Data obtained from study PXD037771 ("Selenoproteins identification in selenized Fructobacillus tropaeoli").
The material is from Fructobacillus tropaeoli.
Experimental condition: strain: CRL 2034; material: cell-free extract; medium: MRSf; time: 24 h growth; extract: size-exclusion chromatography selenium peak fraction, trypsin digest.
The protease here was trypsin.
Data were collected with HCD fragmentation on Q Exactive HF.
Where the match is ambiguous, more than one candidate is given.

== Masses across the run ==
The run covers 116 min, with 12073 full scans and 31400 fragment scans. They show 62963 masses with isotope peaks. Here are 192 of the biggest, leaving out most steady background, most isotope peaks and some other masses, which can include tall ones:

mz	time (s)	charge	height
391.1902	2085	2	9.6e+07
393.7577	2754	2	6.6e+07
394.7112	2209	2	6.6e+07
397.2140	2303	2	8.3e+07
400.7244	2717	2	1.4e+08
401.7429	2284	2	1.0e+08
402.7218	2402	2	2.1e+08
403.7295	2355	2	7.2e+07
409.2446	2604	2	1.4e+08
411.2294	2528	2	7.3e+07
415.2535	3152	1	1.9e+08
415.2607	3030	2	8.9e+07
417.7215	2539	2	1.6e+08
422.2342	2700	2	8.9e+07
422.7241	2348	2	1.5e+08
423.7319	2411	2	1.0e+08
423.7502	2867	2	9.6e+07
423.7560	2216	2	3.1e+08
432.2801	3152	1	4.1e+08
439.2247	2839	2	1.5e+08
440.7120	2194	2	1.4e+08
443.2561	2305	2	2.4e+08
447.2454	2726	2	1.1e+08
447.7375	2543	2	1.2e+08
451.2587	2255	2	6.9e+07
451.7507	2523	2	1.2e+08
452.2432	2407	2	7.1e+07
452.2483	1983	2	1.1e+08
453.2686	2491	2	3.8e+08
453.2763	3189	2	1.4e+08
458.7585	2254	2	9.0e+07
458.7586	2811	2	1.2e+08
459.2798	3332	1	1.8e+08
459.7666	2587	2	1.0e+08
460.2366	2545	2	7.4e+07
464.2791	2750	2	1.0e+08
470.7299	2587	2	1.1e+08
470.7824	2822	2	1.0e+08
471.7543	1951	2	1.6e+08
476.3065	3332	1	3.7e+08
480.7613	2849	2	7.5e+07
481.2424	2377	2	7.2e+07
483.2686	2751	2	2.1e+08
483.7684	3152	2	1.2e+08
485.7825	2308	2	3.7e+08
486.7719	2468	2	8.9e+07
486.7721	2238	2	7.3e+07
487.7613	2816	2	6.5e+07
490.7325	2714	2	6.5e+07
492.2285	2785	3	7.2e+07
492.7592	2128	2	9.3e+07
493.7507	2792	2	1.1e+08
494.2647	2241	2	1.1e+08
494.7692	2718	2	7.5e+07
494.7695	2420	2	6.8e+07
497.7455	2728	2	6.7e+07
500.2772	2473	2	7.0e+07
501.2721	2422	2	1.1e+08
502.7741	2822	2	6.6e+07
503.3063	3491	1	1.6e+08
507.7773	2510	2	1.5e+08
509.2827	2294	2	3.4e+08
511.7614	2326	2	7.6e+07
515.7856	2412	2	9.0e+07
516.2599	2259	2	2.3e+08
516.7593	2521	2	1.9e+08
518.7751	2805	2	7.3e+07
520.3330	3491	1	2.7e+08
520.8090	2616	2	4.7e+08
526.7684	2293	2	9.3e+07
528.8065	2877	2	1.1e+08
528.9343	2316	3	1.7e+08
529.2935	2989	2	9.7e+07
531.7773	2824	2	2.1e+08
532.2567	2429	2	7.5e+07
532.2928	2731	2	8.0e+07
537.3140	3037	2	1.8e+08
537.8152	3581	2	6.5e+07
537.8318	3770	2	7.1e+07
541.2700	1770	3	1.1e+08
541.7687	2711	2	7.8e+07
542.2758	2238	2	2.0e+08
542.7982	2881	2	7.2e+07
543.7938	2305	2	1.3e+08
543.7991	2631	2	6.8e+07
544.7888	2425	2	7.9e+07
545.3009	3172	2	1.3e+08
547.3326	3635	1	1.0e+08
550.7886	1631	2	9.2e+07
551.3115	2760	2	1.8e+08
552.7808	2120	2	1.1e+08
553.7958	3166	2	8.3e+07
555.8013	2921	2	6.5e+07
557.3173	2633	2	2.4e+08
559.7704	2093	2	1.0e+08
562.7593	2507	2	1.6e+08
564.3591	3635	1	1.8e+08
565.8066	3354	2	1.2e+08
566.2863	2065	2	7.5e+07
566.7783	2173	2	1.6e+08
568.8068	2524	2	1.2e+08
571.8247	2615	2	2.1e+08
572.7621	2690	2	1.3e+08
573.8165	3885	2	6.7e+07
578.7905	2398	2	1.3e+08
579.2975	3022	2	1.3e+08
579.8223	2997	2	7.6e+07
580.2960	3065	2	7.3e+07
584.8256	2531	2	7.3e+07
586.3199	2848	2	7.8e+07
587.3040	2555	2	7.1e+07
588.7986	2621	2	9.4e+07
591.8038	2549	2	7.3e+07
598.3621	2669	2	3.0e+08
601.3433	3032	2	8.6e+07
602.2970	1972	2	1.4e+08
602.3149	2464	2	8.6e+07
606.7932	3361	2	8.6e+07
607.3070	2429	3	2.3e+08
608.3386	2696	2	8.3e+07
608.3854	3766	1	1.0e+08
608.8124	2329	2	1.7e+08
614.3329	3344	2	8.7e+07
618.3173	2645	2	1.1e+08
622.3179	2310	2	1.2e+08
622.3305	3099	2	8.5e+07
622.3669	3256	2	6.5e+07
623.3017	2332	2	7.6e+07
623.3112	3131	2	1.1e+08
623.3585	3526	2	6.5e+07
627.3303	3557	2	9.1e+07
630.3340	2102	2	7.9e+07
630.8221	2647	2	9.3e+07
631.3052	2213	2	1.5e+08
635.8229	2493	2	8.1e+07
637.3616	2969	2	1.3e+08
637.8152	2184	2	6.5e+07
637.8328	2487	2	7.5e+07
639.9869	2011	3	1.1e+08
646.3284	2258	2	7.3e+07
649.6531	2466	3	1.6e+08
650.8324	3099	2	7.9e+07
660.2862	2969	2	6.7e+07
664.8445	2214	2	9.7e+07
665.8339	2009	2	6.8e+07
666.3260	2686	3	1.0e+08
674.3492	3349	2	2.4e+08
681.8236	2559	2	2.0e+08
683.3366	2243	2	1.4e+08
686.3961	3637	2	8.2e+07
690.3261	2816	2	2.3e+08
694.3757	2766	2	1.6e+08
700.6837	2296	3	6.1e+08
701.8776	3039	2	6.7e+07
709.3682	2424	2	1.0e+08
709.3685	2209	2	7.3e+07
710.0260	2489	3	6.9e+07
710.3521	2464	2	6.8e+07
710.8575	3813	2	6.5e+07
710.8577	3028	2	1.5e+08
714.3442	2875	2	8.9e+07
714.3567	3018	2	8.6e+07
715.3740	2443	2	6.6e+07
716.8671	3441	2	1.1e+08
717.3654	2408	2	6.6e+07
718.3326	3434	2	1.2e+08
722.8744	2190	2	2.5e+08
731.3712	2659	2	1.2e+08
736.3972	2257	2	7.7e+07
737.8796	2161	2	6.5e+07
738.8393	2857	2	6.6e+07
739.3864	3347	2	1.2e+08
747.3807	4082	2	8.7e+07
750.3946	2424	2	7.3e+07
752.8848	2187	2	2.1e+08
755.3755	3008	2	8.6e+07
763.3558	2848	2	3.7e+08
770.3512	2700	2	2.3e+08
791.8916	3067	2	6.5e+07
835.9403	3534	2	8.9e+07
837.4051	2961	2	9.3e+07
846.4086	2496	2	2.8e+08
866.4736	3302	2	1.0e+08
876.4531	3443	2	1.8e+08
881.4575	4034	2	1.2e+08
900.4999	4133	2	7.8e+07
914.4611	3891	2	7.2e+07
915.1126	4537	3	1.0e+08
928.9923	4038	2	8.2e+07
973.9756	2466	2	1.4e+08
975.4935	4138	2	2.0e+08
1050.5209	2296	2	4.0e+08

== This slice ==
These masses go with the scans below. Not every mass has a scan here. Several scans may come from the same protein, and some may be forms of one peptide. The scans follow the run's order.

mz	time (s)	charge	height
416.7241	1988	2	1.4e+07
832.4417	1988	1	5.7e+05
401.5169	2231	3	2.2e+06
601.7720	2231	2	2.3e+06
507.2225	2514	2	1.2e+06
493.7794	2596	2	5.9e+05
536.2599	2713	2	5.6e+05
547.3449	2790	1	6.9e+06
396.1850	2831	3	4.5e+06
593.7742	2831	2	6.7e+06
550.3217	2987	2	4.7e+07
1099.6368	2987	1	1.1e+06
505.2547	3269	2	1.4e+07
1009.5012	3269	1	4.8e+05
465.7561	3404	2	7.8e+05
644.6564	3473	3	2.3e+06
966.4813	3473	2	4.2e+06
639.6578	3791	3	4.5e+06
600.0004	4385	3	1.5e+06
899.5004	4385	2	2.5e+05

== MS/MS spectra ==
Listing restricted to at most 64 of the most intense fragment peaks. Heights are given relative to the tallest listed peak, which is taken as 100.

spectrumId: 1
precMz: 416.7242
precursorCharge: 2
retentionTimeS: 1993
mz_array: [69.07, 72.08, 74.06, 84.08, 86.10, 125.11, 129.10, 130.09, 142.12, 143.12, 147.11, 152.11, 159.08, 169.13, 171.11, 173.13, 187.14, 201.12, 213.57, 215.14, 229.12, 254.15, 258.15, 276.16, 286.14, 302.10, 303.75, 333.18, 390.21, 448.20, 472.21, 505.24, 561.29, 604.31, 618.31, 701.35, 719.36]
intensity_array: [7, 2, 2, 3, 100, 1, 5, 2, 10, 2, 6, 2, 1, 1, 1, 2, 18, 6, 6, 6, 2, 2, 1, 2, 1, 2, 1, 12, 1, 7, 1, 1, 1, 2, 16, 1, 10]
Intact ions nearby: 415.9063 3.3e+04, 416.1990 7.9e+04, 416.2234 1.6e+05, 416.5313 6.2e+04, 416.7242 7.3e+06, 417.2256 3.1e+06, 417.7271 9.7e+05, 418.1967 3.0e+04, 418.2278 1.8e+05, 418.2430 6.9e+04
Possible peptides:
- ITGIDGEK [99%]
From: ABC transporter ATP-binding protein (FTRO_0070210, A0A3F3HC81)
Peak annotations: y1 147.11; y2 276.16; y3 333.18; y4 448.20; y5 561.29; y6 618.31; y7 719.36; b2 215.14; y1-H2O 129.10; y1-NH3 130.09; y2-H2O 258.15; y7-H2O 701.35; b3-H2O 254.15; a2 187.14; GI-CO internal 143.12; TG internal 159.08; GI internal 171.11; ID-CO internal 201.12; ID internal 229.12; GID internal 286.14; DGE internal 302.10; imm. T 74.06; imm. K-NH3 84.08; imm. L/I 86.10

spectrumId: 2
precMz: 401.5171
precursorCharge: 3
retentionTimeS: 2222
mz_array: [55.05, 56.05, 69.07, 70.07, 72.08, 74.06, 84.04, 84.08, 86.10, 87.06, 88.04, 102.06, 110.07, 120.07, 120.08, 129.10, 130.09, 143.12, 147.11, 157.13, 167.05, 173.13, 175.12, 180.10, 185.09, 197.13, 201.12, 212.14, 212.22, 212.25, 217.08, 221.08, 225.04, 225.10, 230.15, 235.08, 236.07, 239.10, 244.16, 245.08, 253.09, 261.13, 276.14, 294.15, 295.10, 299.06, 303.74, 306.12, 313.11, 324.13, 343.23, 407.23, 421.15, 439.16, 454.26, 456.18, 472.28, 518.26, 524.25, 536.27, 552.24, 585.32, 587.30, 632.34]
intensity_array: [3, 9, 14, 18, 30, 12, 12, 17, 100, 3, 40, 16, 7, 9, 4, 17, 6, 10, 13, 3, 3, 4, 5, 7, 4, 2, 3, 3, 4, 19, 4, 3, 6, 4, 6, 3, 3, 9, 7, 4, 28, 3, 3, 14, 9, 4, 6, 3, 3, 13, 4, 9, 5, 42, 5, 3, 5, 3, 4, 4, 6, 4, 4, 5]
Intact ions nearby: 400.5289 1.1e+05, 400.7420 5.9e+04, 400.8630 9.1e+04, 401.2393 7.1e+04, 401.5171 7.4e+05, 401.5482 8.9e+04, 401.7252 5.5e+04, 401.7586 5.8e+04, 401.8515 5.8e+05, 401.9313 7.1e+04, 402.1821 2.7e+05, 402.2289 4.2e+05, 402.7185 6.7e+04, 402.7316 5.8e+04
Possible peptides:
- DHADIDELM[Oxidation]K [99%]
From: ABC transporter ATP-binding protein (FTRO_0070210, A0A3F3HC81)
Peak annotations: y1 147.11; y1²⁺ 74.06; y2 294.15; y3 407.23; y4 536.27; b2 253.09; b3 324.13; b4 439.16; b5 552.24; y1-H2O 129.10; y1-NH3 130.09; y2-CH4SO 230.15; y2-H2O 276.14; y3-CH4SO 343.23; y4-CH4SO 472.28; y4-H2O 518.26; y5-CH4SO 587.30; b2-H2O 235.08; b3-H2O 306.12; b4-H2O 421.15; a1 88.04; a2 225.10; a5 524.25; DE-CO internal 217.08; DE internal 245.08; LM[Oxidation] internal 261.13; imm. E-H2O 84.04; imm. K-NH3 84.08; imm. L/I 86.10; imm. E 102.06; imm. H 110.07

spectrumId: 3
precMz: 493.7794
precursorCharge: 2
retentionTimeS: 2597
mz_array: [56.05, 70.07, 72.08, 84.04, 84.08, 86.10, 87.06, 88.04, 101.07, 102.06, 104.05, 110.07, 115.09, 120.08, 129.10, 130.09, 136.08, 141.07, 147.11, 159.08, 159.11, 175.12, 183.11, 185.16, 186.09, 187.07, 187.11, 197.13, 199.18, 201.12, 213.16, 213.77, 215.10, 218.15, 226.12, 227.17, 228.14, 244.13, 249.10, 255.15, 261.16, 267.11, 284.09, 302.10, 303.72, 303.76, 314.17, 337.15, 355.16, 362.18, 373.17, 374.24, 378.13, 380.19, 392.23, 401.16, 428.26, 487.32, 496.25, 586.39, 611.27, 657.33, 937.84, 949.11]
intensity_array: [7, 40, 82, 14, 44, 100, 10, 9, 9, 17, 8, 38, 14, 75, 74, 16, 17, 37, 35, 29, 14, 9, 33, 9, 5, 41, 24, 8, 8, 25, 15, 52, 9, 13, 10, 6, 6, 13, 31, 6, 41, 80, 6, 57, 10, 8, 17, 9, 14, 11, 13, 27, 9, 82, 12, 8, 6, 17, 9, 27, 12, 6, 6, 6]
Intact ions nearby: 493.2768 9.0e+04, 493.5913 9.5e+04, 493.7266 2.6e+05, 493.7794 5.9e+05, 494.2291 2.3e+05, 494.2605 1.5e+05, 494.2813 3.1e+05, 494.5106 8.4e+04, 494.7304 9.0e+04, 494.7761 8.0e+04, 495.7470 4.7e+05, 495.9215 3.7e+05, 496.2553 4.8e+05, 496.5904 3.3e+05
Possible peptides:
- ADDVVIINK [99%]
From: ABC transporter ATP-binding protein (FTRO_0070210, A0A3F3HC81)
Peak annotations: y1 147.11; y2 261.16; y3 374.24; y4 487.32; y5 586.39; b2 187.07; b3 302.10; b4 401.16; y1-H2O 129.10; y1-NH3 130.09; y2-NH3 244.13; y7-NH3²⁺ 392.23; b3-H2O 284.09; a2 159.08; a4 373.17; DVV internal 314.17; imm. V 72.08; imm. K-NH3 84.08; imm. L/I 86.10; imm. N 87.06; imm. D 88.04

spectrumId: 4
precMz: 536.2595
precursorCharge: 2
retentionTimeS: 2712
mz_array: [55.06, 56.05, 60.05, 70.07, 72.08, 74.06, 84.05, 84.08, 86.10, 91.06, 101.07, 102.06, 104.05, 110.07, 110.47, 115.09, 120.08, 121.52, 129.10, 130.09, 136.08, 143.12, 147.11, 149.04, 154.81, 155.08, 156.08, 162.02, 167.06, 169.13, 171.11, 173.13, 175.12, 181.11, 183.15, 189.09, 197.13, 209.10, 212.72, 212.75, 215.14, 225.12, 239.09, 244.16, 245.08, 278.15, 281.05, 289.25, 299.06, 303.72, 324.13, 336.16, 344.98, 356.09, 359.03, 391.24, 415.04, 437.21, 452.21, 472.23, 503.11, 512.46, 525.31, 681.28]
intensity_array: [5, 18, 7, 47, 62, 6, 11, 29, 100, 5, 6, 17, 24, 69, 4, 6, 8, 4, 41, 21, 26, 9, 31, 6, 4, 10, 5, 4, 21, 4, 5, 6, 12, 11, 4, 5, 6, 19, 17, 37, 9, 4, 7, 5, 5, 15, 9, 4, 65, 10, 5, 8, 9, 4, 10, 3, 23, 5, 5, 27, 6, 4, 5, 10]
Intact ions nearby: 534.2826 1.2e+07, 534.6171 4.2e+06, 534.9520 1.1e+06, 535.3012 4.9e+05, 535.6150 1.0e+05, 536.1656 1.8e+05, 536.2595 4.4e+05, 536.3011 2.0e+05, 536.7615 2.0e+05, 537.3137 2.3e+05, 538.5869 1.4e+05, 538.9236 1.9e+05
Possible peptides:
- HADIDELMK [75%]
From: ABC transporter ATP-binding protein (FTRO_0070210, A0A3F3HC81), if the peptide is right
Peak annotations: y1 147.11; y2 278.15; y3 391.24; b2 209.10; b3 324.13; b4 437.21; b6 681.28; y1-H2O 129.10; y1-NH3 130.09; a2 181.11; imm. E-H2O 84.05; imm. K-NH3 84.08; imm. L/I 86.10; imm. E 102.06; imm. M 104.05; imm. H 110.07

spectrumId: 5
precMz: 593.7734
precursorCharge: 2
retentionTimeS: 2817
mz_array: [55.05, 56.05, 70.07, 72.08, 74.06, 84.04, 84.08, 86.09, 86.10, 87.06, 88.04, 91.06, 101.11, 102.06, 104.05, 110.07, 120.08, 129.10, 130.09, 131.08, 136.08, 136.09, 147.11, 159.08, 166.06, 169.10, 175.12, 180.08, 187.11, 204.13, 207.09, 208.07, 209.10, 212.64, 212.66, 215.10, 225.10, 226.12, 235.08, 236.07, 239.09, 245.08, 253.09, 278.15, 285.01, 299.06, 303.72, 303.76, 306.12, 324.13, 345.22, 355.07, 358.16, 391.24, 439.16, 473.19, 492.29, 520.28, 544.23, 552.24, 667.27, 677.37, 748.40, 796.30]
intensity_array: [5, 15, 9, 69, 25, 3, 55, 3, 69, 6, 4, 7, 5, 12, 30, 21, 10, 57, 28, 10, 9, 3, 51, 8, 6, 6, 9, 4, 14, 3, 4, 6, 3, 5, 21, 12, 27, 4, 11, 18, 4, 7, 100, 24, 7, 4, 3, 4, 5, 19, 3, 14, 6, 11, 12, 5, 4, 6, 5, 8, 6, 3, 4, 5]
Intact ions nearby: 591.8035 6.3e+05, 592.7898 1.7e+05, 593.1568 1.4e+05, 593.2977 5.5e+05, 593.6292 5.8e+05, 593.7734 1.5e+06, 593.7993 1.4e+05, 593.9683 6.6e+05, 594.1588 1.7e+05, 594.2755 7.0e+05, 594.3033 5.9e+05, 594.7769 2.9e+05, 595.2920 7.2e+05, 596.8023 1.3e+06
Relative to scan 2, this peptide measures about 16.00 Da lighter. The peaks in common include scan 2's b2, b3, b4, b5 and y1. Shifted by that mass: scan 2's y2 to 278.15, y3 to 391.24, y4 to 520.28.
Possible peptides:
- DHADIDELMK [99%]
From: ABC transporter ATP-binding protein (FTRO_0070210, A0A3F3HC81)
Peak annotations: y1 147.11; y2 278.15; y3 391.24; y4 520.28; y6 748.40; b2 253.09; b3 324.13; b4 439.16; b5 552.24; b6 667.27; y1-H2O 129.10; y1-NH3 130.09; b2-H2O 235.08; b3-H2O 306.12; a1 88.04; a2 225.10; HA internal 209.10; DE internal 245.08; IDE internal 358.16; DIDE internal 473.19; imm. E-H2O 84.04; imm. K-NH3 84.08; imm. L/I 86.10; imm. K 101.11; imm. E 102.06; imm. M 104.05; imm. H 110.07

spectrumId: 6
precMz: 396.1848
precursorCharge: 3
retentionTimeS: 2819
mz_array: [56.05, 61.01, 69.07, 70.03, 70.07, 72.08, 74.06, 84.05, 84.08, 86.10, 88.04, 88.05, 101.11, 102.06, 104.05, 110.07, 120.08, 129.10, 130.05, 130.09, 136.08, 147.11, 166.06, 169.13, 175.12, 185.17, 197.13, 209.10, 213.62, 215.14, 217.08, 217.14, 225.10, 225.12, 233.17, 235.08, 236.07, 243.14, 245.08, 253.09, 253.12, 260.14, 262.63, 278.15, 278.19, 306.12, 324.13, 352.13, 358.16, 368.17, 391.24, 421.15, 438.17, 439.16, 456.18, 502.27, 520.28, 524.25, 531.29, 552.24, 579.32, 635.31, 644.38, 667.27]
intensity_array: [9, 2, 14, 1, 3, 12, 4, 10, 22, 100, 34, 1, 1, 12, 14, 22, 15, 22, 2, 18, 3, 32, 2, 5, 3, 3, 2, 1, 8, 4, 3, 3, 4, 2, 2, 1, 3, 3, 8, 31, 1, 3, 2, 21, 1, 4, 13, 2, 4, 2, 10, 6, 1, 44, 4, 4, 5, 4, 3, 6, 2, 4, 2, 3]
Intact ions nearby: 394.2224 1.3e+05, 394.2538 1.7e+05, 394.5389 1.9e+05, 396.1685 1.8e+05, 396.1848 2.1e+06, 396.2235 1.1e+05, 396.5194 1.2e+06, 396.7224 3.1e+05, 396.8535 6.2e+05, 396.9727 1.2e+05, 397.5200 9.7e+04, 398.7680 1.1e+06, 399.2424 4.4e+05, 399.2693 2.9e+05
Same neutral mass as scan 5, at another charge and at about the same time. Recurring here: that scan's b3, b4, b5, b6, y1, y2, y3 and y4.
Possible peptides:
- DHADIDELMK [99%]
From: ABC transporter ATP-binding protein (FTRO_0070210, A0A3F3HC81)
Peak annotations: y1 147.11; y1²⁺ 74.06; y2 278.15; y3 391.24; y4 520.28; y5 635.31; b2 253.09; b3 324.13; b4 439.16; b5 552.24; b6 667.27; y1-H2O 129.10; y1-NH3 130.09; y2-H2O 260.14; y4-H2O 502.27; b2-H2O 235.08; b3-H2O 306.12; b4-H2O 421.15; a1 88.04; a2 225.10; a5 524.25; HA internal 209.10; EL-CO internal 215.14; DE-CO internal 217.08; EL-H2O internal 225.12; EL internal 243.14; DE internal 245.08; IDE internal 358.16; imm. E-H2O 84.05; imm. K-NH3 84.08; imm. L/I 86.10; imm. K 101.11; imm. E 102.06; imm. M 104.05; imm. H 110.07

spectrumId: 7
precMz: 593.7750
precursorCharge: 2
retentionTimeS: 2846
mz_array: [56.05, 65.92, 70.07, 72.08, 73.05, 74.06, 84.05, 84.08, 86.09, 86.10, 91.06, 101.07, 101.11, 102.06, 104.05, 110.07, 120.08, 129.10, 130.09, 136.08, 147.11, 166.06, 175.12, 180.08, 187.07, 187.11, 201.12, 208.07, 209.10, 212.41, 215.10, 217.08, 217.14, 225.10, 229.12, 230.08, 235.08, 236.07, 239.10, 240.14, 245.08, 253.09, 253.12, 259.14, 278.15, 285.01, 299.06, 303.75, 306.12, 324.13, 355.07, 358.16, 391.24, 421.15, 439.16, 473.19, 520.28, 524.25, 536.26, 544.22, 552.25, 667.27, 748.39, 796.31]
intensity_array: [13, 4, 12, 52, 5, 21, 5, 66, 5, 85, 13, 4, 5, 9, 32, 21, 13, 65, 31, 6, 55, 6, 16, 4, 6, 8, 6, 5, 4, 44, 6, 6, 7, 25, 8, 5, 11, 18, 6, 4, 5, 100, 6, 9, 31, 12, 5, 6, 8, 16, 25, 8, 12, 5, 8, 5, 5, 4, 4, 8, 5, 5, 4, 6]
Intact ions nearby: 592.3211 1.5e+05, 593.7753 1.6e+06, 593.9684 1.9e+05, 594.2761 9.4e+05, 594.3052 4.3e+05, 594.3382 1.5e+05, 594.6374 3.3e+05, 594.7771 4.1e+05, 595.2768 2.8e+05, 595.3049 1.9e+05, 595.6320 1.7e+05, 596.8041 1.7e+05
The same neutral mass as scan 6, in a different charge state and at about the same time. Shared peaks include scan 6's b3, b4, b5, b6, y1, y2, y3 and y4.
Possible peptides:
- DHADIDELMK [99%]
From: ABC transporter ATP-binding protein (FTRO_0070210, A0A3F3HC81)
Peak annotations: y1 147.11; y2 278.15; y3 391.24; y4 520.28; y6 748.39; y9²⁺ 536.26; b2 253.09; b3 324.13; b4 439.16; b5 552.25; b6 667.27; b7 796.31; y1-H2O 129.10; y1-NH3 130.09; b2-H2O 235.08; b3-H2O 306.12; b4-H2O 421.15; a2 225.10; AD internal 187.07; DI-CO internal 201.12; HA internal 209.10; DE-CO internal 217.08; DI internal 229.12; DE internal 245.08; IDE internal 358.16; DIDE internal 473.19; imm. E-H2O 84.05; imm. K-NH3 84.08; imm. L/I 86.10; imm. K 101.11; imm. E 102.06; imm. M 104.05; imm. H 110.07

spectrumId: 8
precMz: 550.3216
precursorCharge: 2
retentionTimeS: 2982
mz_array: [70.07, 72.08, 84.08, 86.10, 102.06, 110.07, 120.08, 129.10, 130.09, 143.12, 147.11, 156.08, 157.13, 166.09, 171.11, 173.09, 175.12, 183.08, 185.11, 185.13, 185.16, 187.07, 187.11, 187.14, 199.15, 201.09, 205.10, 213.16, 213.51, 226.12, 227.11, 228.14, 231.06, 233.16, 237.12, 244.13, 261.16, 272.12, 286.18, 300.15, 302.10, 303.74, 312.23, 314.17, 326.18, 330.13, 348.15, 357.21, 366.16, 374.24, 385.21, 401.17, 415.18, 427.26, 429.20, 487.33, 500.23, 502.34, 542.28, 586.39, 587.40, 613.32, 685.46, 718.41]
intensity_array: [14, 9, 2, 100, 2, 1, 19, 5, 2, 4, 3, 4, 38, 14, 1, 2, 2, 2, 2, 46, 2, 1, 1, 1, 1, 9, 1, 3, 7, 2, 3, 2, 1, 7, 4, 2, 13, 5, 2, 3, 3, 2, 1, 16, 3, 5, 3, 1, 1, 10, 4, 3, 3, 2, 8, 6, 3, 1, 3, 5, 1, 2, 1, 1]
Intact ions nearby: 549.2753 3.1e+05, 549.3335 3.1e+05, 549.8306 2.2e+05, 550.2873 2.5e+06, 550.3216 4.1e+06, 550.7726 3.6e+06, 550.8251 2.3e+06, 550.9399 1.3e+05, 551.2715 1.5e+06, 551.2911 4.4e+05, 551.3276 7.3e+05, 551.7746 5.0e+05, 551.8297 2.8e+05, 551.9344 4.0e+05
Against scan 3, this peptide measures about 113.08 Da heavier. The peaks in common include scan 3's y1, y2, y3, y4 and y5. Shifted by that mass: that scan's b2 to 300.15 (b3 here), b3 to 415.18 (b4 here).
Possible peptides:
- LADDVVIINK [99%]
From: ABC transporter ATP-binding protein (FTRO_0070210, A0A3F3HC81)
Peak annotations: y1 147.11; y2 261.16; y3 374.24; y4 487.33; y5 586.39; y6 685.46; b2 185.13; b3 300.15; b4 415.18; b6 613.32; y1-H2O 129.10; y1-NH3 130.09; y2-NH3 244.13; y3-NH3 357.21; a2 157.13; VI-CO internal 185.16; AD internal 187.07; VV internal 199.15; VI internal 213.16; IN internal 228.14; DD internal 231.06; ADD internal 302.10; VVI internal 312.23; DVV internal 314.17; DDV internal 330.13; ADDV internal 401.17; DVVI internal 427.26; DDVV internal 429.20; imm. V 72.08; imm. K-NH3 84.08; imm. L/I 86.10

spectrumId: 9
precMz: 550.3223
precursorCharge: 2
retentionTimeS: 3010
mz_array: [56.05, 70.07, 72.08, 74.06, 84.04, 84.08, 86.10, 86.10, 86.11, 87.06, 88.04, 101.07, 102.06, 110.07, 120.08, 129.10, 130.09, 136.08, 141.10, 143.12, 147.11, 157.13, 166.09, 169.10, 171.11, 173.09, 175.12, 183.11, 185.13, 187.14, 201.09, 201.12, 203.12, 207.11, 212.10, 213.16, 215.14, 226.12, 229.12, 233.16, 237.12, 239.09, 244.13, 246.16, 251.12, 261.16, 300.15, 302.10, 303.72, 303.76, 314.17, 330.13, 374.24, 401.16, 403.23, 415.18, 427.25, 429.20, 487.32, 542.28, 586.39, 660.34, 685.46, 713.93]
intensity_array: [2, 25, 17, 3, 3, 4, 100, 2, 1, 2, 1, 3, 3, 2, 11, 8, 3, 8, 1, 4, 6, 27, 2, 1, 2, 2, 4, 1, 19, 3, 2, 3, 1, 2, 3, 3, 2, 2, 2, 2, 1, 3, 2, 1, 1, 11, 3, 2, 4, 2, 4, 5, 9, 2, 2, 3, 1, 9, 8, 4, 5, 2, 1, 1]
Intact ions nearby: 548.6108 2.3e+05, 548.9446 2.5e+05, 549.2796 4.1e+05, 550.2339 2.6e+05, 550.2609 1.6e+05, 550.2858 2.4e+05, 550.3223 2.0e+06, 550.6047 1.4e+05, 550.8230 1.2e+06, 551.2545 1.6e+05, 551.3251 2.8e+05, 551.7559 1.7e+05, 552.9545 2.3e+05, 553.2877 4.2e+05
The same precursor as scan 8 and at about the same time. Recurring here: scan 8's b3, b4, y1, y2, y3, y4, y5 and y6.
Possible peptides:
- LADDVVIINK [99%]
From: ABC transporter ATP-binding protein (FTRO_0070210, A0A3F3HC81)
Peak annotations: y1 147.11; y2 261.16; y3 374.24; y4 487.32; y5 586.39; y6 685.46; b2 185.13; b3 300.15; b4 415.18; y1-H2O 129.10; y1-NH3 130.09; y2-NH3 244.13; a2 157.13; VI internal 213.16; ADD internal 302.10; DVV internal 314.17; DDV internal 330.13; ADDV internal 401.16; DVVI internal 427.25; DDVV internal 429.20; imm. V 72.08; imm. K-NH3 84.08; imm. L/I 86.10; imm. N 87.06; imm. D 88.04

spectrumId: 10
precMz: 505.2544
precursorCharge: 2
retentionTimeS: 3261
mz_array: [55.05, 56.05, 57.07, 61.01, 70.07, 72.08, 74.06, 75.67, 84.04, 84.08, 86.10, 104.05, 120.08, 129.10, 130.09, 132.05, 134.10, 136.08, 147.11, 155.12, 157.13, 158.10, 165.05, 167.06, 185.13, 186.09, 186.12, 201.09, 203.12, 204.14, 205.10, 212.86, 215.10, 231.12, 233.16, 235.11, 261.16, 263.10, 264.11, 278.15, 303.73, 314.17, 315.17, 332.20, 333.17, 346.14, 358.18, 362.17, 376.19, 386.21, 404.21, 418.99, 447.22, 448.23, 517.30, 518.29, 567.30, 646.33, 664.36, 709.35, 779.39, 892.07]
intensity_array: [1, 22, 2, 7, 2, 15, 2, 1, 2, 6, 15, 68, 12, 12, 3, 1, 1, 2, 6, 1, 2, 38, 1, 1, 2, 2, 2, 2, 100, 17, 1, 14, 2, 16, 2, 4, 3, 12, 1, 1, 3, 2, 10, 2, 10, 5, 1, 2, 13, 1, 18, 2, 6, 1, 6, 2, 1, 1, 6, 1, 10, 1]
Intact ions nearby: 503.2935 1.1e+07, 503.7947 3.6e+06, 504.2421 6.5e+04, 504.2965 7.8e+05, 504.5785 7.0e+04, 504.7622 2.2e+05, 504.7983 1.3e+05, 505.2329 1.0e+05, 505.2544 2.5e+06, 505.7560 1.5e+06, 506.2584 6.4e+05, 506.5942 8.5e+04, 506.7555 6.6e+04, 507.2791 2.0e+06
Possible peptides:
- MVDFLAEGK [99%]
From: ABC transporter ATP-binding protein (FTRO_0070210, A0A3F3HC81)
Peak annotations: y1 147.11; y2 204.14; y3 333.17; y4 404.21; y5 517.30; y6 664.36; y7 779.39; b2 231.12; b3 346.14; y1-H2O 129.10; y1-NH3 130.09; y2-H2O 186.12; y3-H2O 315.17; y4-H2O 386.21; a2 203.12; LA-CO internal 157.13; LA internal 185.13; AE internal 201.09; VD internal 215.10; FL-CO internal 233.16; DF-CO internal 235.11; FL internal 261.16; DF internal 263.10; LAE internal 314.17; FLA internal 332.20; VDF internal 362.17; DFL internal 376.19; DFLA internal 447.22; imm. V 72.08; imm. E-H2O 84.04; imm. K-NH3 84.08; imm. L/I 86.10; imm. M 104.05; imm. F 120.08

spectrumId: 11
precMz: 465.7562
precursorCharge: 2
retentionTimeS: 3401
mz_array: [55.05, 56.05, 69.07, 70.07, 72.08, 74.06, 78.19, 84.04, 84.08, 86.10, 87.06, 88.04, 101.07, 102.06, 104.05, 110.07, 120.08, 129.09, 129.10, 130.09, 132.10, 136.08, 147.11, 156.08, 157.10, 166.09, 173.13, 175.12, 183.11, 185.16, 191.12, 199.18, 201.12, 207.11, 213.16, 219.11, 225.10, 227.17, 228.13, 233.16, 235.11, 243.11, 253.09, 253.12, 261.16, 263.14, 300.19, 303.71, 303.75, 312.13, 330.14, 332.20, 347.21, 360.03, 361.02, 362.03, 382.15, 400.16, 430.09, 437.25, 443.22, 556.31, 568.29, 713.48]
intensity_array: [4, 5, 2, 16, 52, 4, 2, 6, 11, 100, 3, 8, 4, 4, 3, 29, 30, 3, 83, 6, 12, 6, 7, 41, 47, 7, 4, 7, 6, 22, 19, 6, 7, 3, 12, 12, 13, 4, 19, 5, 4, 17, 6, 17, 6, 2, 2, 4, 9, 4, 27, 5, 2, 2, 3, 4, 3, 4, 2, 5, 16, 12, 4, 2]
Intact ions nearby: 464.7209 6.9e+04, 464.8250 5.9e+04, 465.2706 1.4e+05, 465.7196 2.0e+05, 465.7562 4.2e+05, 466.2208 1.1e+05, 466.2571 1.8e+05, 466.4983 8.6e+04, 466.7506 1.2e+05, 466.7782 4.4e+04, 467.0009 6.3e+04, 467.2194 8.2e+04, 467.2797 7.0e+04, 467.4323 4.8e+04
Possible peptides:
- GVAFLISSH [99%]
From: ABC transporter ATP-binding protein (FTRO_0070210, A0A3F3HC81)
Peak annotations: y1 156.08; y2 243.11; y3 330.14; y4 443.22; y5 556.31; b2 157.10; b3 228.13; y2-H2O 225.10; y3-H2O 312.13; a2 129.10; IS-CO internal 173.13; IS-H2O internal 183.11; AF-CO internal 191.12; LI-CO internal 199.18; IS internal 201.12; AF internal 219.11; LI internal 227.17; FL-CO internal 233.16; FL internal 261.16; AFL internal 332.20; imm. V 72.08; imm. L/I 86.10; imm. H 110.07; imm. F 120.08

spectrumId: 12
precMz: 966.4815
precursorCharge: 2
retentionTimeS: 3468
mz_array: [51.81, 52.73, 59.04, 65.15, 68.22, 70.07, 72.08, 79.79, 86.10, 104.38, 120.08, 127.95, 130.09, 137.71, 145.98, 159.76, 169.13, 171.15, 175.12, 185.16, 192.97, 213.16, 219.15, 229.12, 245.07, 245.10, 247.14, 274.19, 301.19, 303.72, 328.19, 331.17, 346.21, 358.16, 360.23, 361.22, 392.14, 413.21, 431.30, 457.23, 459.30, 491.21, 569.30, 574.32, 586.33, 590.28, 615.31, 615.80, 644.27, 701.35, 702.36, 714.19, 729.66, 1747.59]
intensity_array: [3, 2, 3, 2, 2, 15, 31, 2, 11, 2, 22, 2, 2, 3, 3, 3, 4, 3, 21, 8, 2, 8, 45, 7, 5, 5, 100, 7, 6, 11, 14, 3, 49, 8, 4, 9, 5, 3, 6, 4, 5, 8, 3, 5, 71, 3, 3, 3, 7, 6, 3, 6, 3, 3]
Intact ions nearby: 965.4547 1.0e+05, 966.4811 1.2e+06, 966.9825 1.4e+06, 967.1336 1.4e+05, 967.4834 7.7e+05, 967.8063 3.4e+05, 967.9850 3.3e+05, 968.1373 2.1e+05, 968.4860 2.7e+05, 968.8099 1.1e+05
Possible peptides:
- FVVLDEPM[Oxidation]NGLDPQSVR [99%]
From: ABC transporter ATP-binding protein (FTRO_0070210, A0A3F3HC81)
Peak annotations: y1 175.12; y2 274.19; y3 361.22; y5 586.33; y11²⁺ 615.31; b2 247.14; b3 346.21; b4 459.30; b5 574.32; y5-NH3 569.30; a2 219.15; a4 431.30; VL-CO internal 185.16; VL internal 213.16; LD internal 229.12; PM[Oxidation] internal 245.10; VLD internal 328.19; LDE internal 358.16; PM[Oxidation]NGLD internal 644.27; imm. P 70.07; imm. V 72.08; imm. L/I 86.10; imm. F 120.08; y11²⁺ 13C 615.80

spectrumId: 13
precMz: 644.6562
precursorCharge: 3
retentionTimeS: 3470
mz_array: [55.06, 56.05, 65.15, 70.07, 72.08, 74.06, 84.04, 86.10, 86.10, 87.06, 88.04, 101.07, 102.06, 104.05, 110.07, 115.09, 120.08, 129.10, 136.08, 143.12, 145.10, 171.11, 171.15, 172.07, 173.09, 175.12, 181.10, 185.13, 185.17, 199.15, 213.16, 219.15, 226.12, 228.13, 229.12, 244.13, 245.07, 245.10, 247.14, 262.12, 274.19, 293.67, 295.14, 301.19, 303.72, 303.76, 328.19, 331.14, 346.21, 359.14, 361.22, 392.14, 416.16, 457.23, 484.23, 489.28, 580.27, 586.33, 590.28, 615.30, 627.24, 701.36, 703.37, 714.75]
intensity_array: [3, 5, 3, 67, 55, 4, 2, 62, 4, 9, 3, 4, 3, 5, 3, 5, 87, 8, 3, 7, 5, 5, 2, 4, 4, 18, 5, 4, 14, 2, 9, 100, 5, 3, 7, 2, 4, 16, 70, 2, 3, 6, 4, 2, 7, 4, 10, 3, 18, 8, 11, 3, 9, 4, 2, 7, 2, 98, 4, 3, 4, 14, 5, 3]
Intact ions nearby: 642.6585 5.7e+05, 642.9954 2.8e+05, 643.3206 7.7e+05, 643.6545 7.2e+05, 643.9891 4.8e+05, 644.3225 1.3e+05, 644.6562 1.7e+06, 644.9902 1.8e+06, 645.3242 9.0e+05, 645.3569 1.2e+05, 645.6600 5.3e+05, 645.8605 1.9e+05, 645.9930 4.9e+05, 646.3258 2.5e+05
Same neutral mass as scan 12, at another charge and at about the same time. The peaks in common include that scan's b2, b3, y1, y2, y3, y5 and y11²⁺.
Possible peptides:
- FVVLDEPM[Oxidation]NGLDPQSVR [99%]
From: ABC transporter ATP-binding protein (FTRO_0070210, A0A3F3HC81)
Peak annotations: y1 175.12; y2 274.19; y3 361.22; y4 489.28; y5 586.33; y5²⁺ 293.67; y6 701.36; y11²⁺ 615.30; b2 247.14; b3 346.21; b6 703.37; a2 219.15; GL-CO internal 143.12; GL internal 171.11; VV-CO internal 171.15; NG internal 172.07; VL-CO internal 185.17; VV internal 199.15; VL internal 213.16; PQ internal 226.12; LD internal 229.12; VLD internal 328.19; PM[Oxidation]N internal 359.14; PM[Oxidation]NG internal 416.16; VLDE internal 457.23; imm. P 70.07; imm. V 72.08; imm. E-H2O 84.04; imm. L/I 86.10; imm. N 87.06; imm. D 88.04; imm. Q 101.07; imm. E 102.06; imm. M 104.05; imm. F 120.08

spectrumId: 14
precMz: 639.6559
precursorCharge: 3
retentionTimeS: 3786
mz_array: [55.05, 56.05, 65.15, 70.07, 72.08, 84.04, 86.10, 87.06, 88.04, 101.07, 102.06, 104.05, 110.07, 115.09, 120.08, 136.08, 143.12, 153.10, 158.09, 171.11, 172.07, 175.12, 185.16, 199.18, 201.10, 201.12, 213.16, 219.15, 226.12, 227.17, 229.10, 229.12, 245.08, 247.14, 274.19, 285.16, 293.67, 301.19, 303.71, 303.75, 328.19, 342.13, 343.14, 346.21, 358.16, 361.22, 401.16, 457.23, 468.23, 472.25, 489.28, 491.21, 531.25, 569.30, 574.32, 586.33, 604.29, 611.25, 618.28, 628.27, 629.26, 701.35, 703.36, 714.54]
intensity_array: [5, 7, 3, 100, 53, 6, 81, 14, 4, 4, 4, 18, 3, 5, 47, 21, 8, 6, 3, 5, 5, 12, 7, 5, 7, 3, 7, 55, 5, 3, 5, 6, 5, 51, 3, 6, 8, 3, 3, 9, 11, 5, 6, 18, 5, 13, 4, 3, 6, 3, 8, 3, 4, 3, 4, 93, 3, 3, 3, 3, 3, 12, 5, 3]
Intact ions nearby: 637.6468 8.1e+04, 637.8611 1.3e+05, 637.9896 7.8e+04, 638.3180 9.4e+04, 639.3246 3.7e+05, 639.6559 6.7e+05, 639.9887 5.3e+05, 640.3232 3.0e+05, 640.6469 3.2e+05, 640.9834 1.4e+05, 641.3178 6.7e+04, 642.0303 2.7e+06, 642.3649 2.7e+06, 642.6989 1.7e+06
Against scan 13, this peptide measures about 15.00 Da lighter. The peaks in common include scan 13's b6, y1, y2, y3, y4, y5, y5²⁺ and y6.
Possible peptides:
- FVVLDEPMN[Deamidated]GLDPQSVR [65%]
- FVVLDEPMNGLDPQSVR picked at isotope +1 [25%]
Deamidation and a 13C precursor both add about 1 Da.
From: ABC transporter ATP-binding protein (FTRO_0070210, A0A3F3HC81)
Peak annotations (best match): y1 175.12; y2 274.19; y3 361.22; y4 489.28; y5 586.33; y5²⁺ 293.67; y6 701.35; b2 247.14; b3 346.21; b5 574.32; b6 703.36; y1-NH3 158.09; y4-NH3 472.25; y5-NH3 569.30; y5-NH3²⁺ 285.16; a2 219.15; GL-CO internal 143.12; GL internal 171.11; VL-CO internal 185.16; PM-CO internal 201.10; LD-CO internal 201.12; VL internal 213.16; PQ internal 226.12; PM internal 229.10; LD internal 229.12; DE internal 245.08; VLD internal 328.19; DEP internal 342.13; LDE internal 358.16; N[Deamidated]GLD internal 401.16; imm. P 70.07; imm. V 72.08; imm. E-H2O 84.04; imm. L/I 86.10; imm. D 88.04; imm. Q 101.07; imm. E 102.06; imm. M 104.05; imm. F 120.08

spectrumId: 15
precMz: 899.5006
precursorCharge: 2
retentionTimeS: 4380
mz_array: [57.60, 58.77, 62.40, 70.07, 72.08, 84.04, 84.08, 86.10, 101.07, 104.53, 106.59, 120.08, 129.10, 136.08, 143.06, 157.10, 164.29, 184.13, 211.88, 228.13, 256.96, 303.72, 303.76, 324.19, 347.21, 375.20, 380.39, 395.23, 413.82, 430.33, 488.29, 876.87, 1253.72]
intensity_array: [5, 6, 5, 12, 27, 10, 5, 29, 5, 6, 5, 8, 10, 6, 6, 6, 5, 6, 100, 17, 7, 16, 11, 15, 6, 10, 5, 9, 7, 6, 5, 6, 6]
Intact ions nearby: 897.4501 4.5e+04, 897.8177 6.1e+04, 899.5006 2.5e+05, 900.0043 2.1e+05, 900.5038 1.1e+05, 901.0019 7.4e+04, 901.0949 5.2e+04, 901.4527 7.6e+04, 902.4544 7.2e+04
Possible peptides:
- GVAFLISSHLLDELQR [90%]
From: ABC transporter ATP-binding protein (FTRO_0070210, A0A3F3HC81)
Peak annotations: b2 157.10; b3 228.13; b4 375.20; b5 488.29; a2 129.10; a4 347.21; imm. V 72.08; imm. E-H2O 84.04; imm. L/I 86.10; imm. Q 101.07; imm. F 120.08

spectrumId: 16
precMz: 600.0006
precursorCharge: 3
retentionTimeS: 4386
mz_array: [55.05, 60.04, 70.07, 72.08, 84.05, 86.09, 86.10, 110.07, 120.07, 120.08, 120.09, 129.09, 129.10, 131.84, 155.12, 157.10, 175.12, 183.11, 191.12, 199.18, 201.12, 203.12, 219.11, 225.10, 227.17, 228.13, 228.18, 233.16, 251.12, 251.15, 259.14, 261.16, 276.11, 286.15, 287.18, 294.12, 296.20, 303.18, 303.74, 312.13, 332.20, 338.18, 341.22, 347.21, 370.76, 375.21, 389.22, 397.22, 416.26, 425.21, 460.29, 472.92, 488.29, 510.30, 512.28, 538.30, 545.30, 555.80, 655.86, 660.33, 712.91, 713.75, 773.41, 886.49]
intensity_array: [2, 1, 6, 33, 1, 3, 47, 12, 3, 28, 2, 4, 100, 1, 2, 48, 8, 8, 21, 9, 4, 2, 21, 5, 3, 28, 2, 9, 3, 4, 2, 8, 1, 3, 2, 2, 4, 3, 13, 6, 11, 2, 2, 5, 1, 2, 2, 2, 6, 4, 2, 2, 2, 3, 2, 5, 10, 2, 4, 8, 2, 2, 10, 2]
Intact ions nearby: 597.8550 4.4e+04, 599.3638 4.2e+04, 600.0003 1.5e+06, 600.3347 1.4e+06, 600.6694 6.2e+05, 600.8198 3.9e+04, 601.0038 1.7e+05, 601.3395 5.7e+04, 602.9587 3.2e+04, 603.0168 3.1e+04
The same neutral mass as scan 15, in a different charge state and at about the same time. Shared peaks include scan 15's b2, b3, b4 and b5.
Possible peptides:
- GVAFLISSHLLDELQR [99%]
From: ABC transporter ATP-binding protein (FTRO_0070210, A0A3F3HC81)
Peak annotations: y1 175.12; y2 303.18; y3 416.26; y4 545.30; y5 660.33; y6 773.41; y8²⁺ 512.28; y9²⁺ 555.80; y11²⁺ 655.86; b2 157.10; b3 228.13; b4 375.21; b5 488.29; y2-NH3 286.15; a2 129.10; a4 347.21; a5 460.29; IS-H2O internal 183.11; AF-CO internal 191.12; LI-CO internal 199.18; IS internal 201.12; AF internal 219.11; SH internal 225.10; LI internal 227.17; FL-CO internal 233.16; HL internal 251.15; FL internal 261.16; SSH-H2O internal 294.12; SSH internal 312.13; AFL internal 332.20; SHL internal 338.18; ISSH internal 425.21; imm. S 60.04; imm. V 72.08; imm. E-H2O 84.05; imm. L/I 86.10; imm. H 110.07; imm. F 120.08

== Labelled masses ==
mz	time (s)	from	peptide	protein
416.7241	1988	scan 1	ITGIDGEK	ABC transporter ATP-binding protein (A0A3F3HC81)
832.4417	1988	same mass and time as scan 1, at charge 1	ITGIDGEK	ABC transporter ATP-binding protein (A0A3F3HC81)
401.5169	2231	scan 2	DHADIDELM[Oxidation]K	ABC transporter ATP-binding protein (A0A3F3HC81)
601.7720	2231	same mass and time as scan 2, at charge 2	DHADIDELM[Oxidation]K	ABC transporter ATP-binding protein (A0A3F3HC81)
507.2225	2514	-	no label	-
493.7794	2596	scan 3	ADDVVIINK	ABC transporter ATP-binding protein (A0A3F3HC81)
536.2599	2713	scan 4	HADIDELMK (uncertain)	ABC transporter ATP-binding protein (A0A3F3HC81), if the peptide is right
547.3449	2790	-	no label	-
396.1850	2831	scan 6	DHADIDELMK	ABC transporter ATP-binding protein (A0A3F3HC81)
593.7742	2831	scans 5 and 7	DHADIDELMK	ABC transporter ATP-binding protein (A0A3F3HC81)
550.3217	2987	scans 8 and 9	LADDVVIINK	ABC transporter ATP-binding protein (A0A3F3HC81)
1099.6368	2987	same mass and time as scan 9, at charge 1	LADDVVIINK	ABC transporter ATP-binding protein (A0A3F3HC81)
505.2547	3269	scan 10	MVDFLAEGK	ABC transporter ATP-binding protein (A0A3F3HC81)
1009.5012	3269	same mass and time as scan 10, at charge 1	MVDFLAEGK	ABC transporter ATP-binding protein (A0A3F3HC81)
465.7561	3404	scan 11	GVAFLISSH	ABC transporter ATP-binding protein (A0A3F3HC81)
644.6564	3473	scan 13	FVVLDEPM[Oxidation]NGLDPQSVR	ABC transporter ATP-binding protein (A0A3F3HC81)
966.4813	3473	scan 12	FVVLDEPM[Oxidation]NGLDPQSVR	ABC transporter ATP-binding protein (A0A3F3HC81)
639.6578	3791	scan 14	FVVLDEPMN[Deamidated]GLDPQSVR (uncertain)	ABC transporter ATP-binding protein (A0A3F3HC81)
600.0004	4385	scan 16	GVAFLISSHLLDELQR	ABC transporter ATP-binding protein (A0A3F3HC81)
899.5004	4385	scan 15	GVAFLISSHLLDELQR	ABC transporter ATP-binding protein (A0A3F3HC81)

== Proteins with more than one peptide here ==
- Scans 1, 2, 3, 5, 6, 7, 8, 9, 10, 11, 12, 13, 14, 15 and 16: 8 peptides of ABC transporter ATP-binding protein (FTRO_0070210, A0A3F3HC81). These scans cover residues 106-123, 152-168, 181-206 and 215-223 of its 303 residues. Scan 4 may belong here too.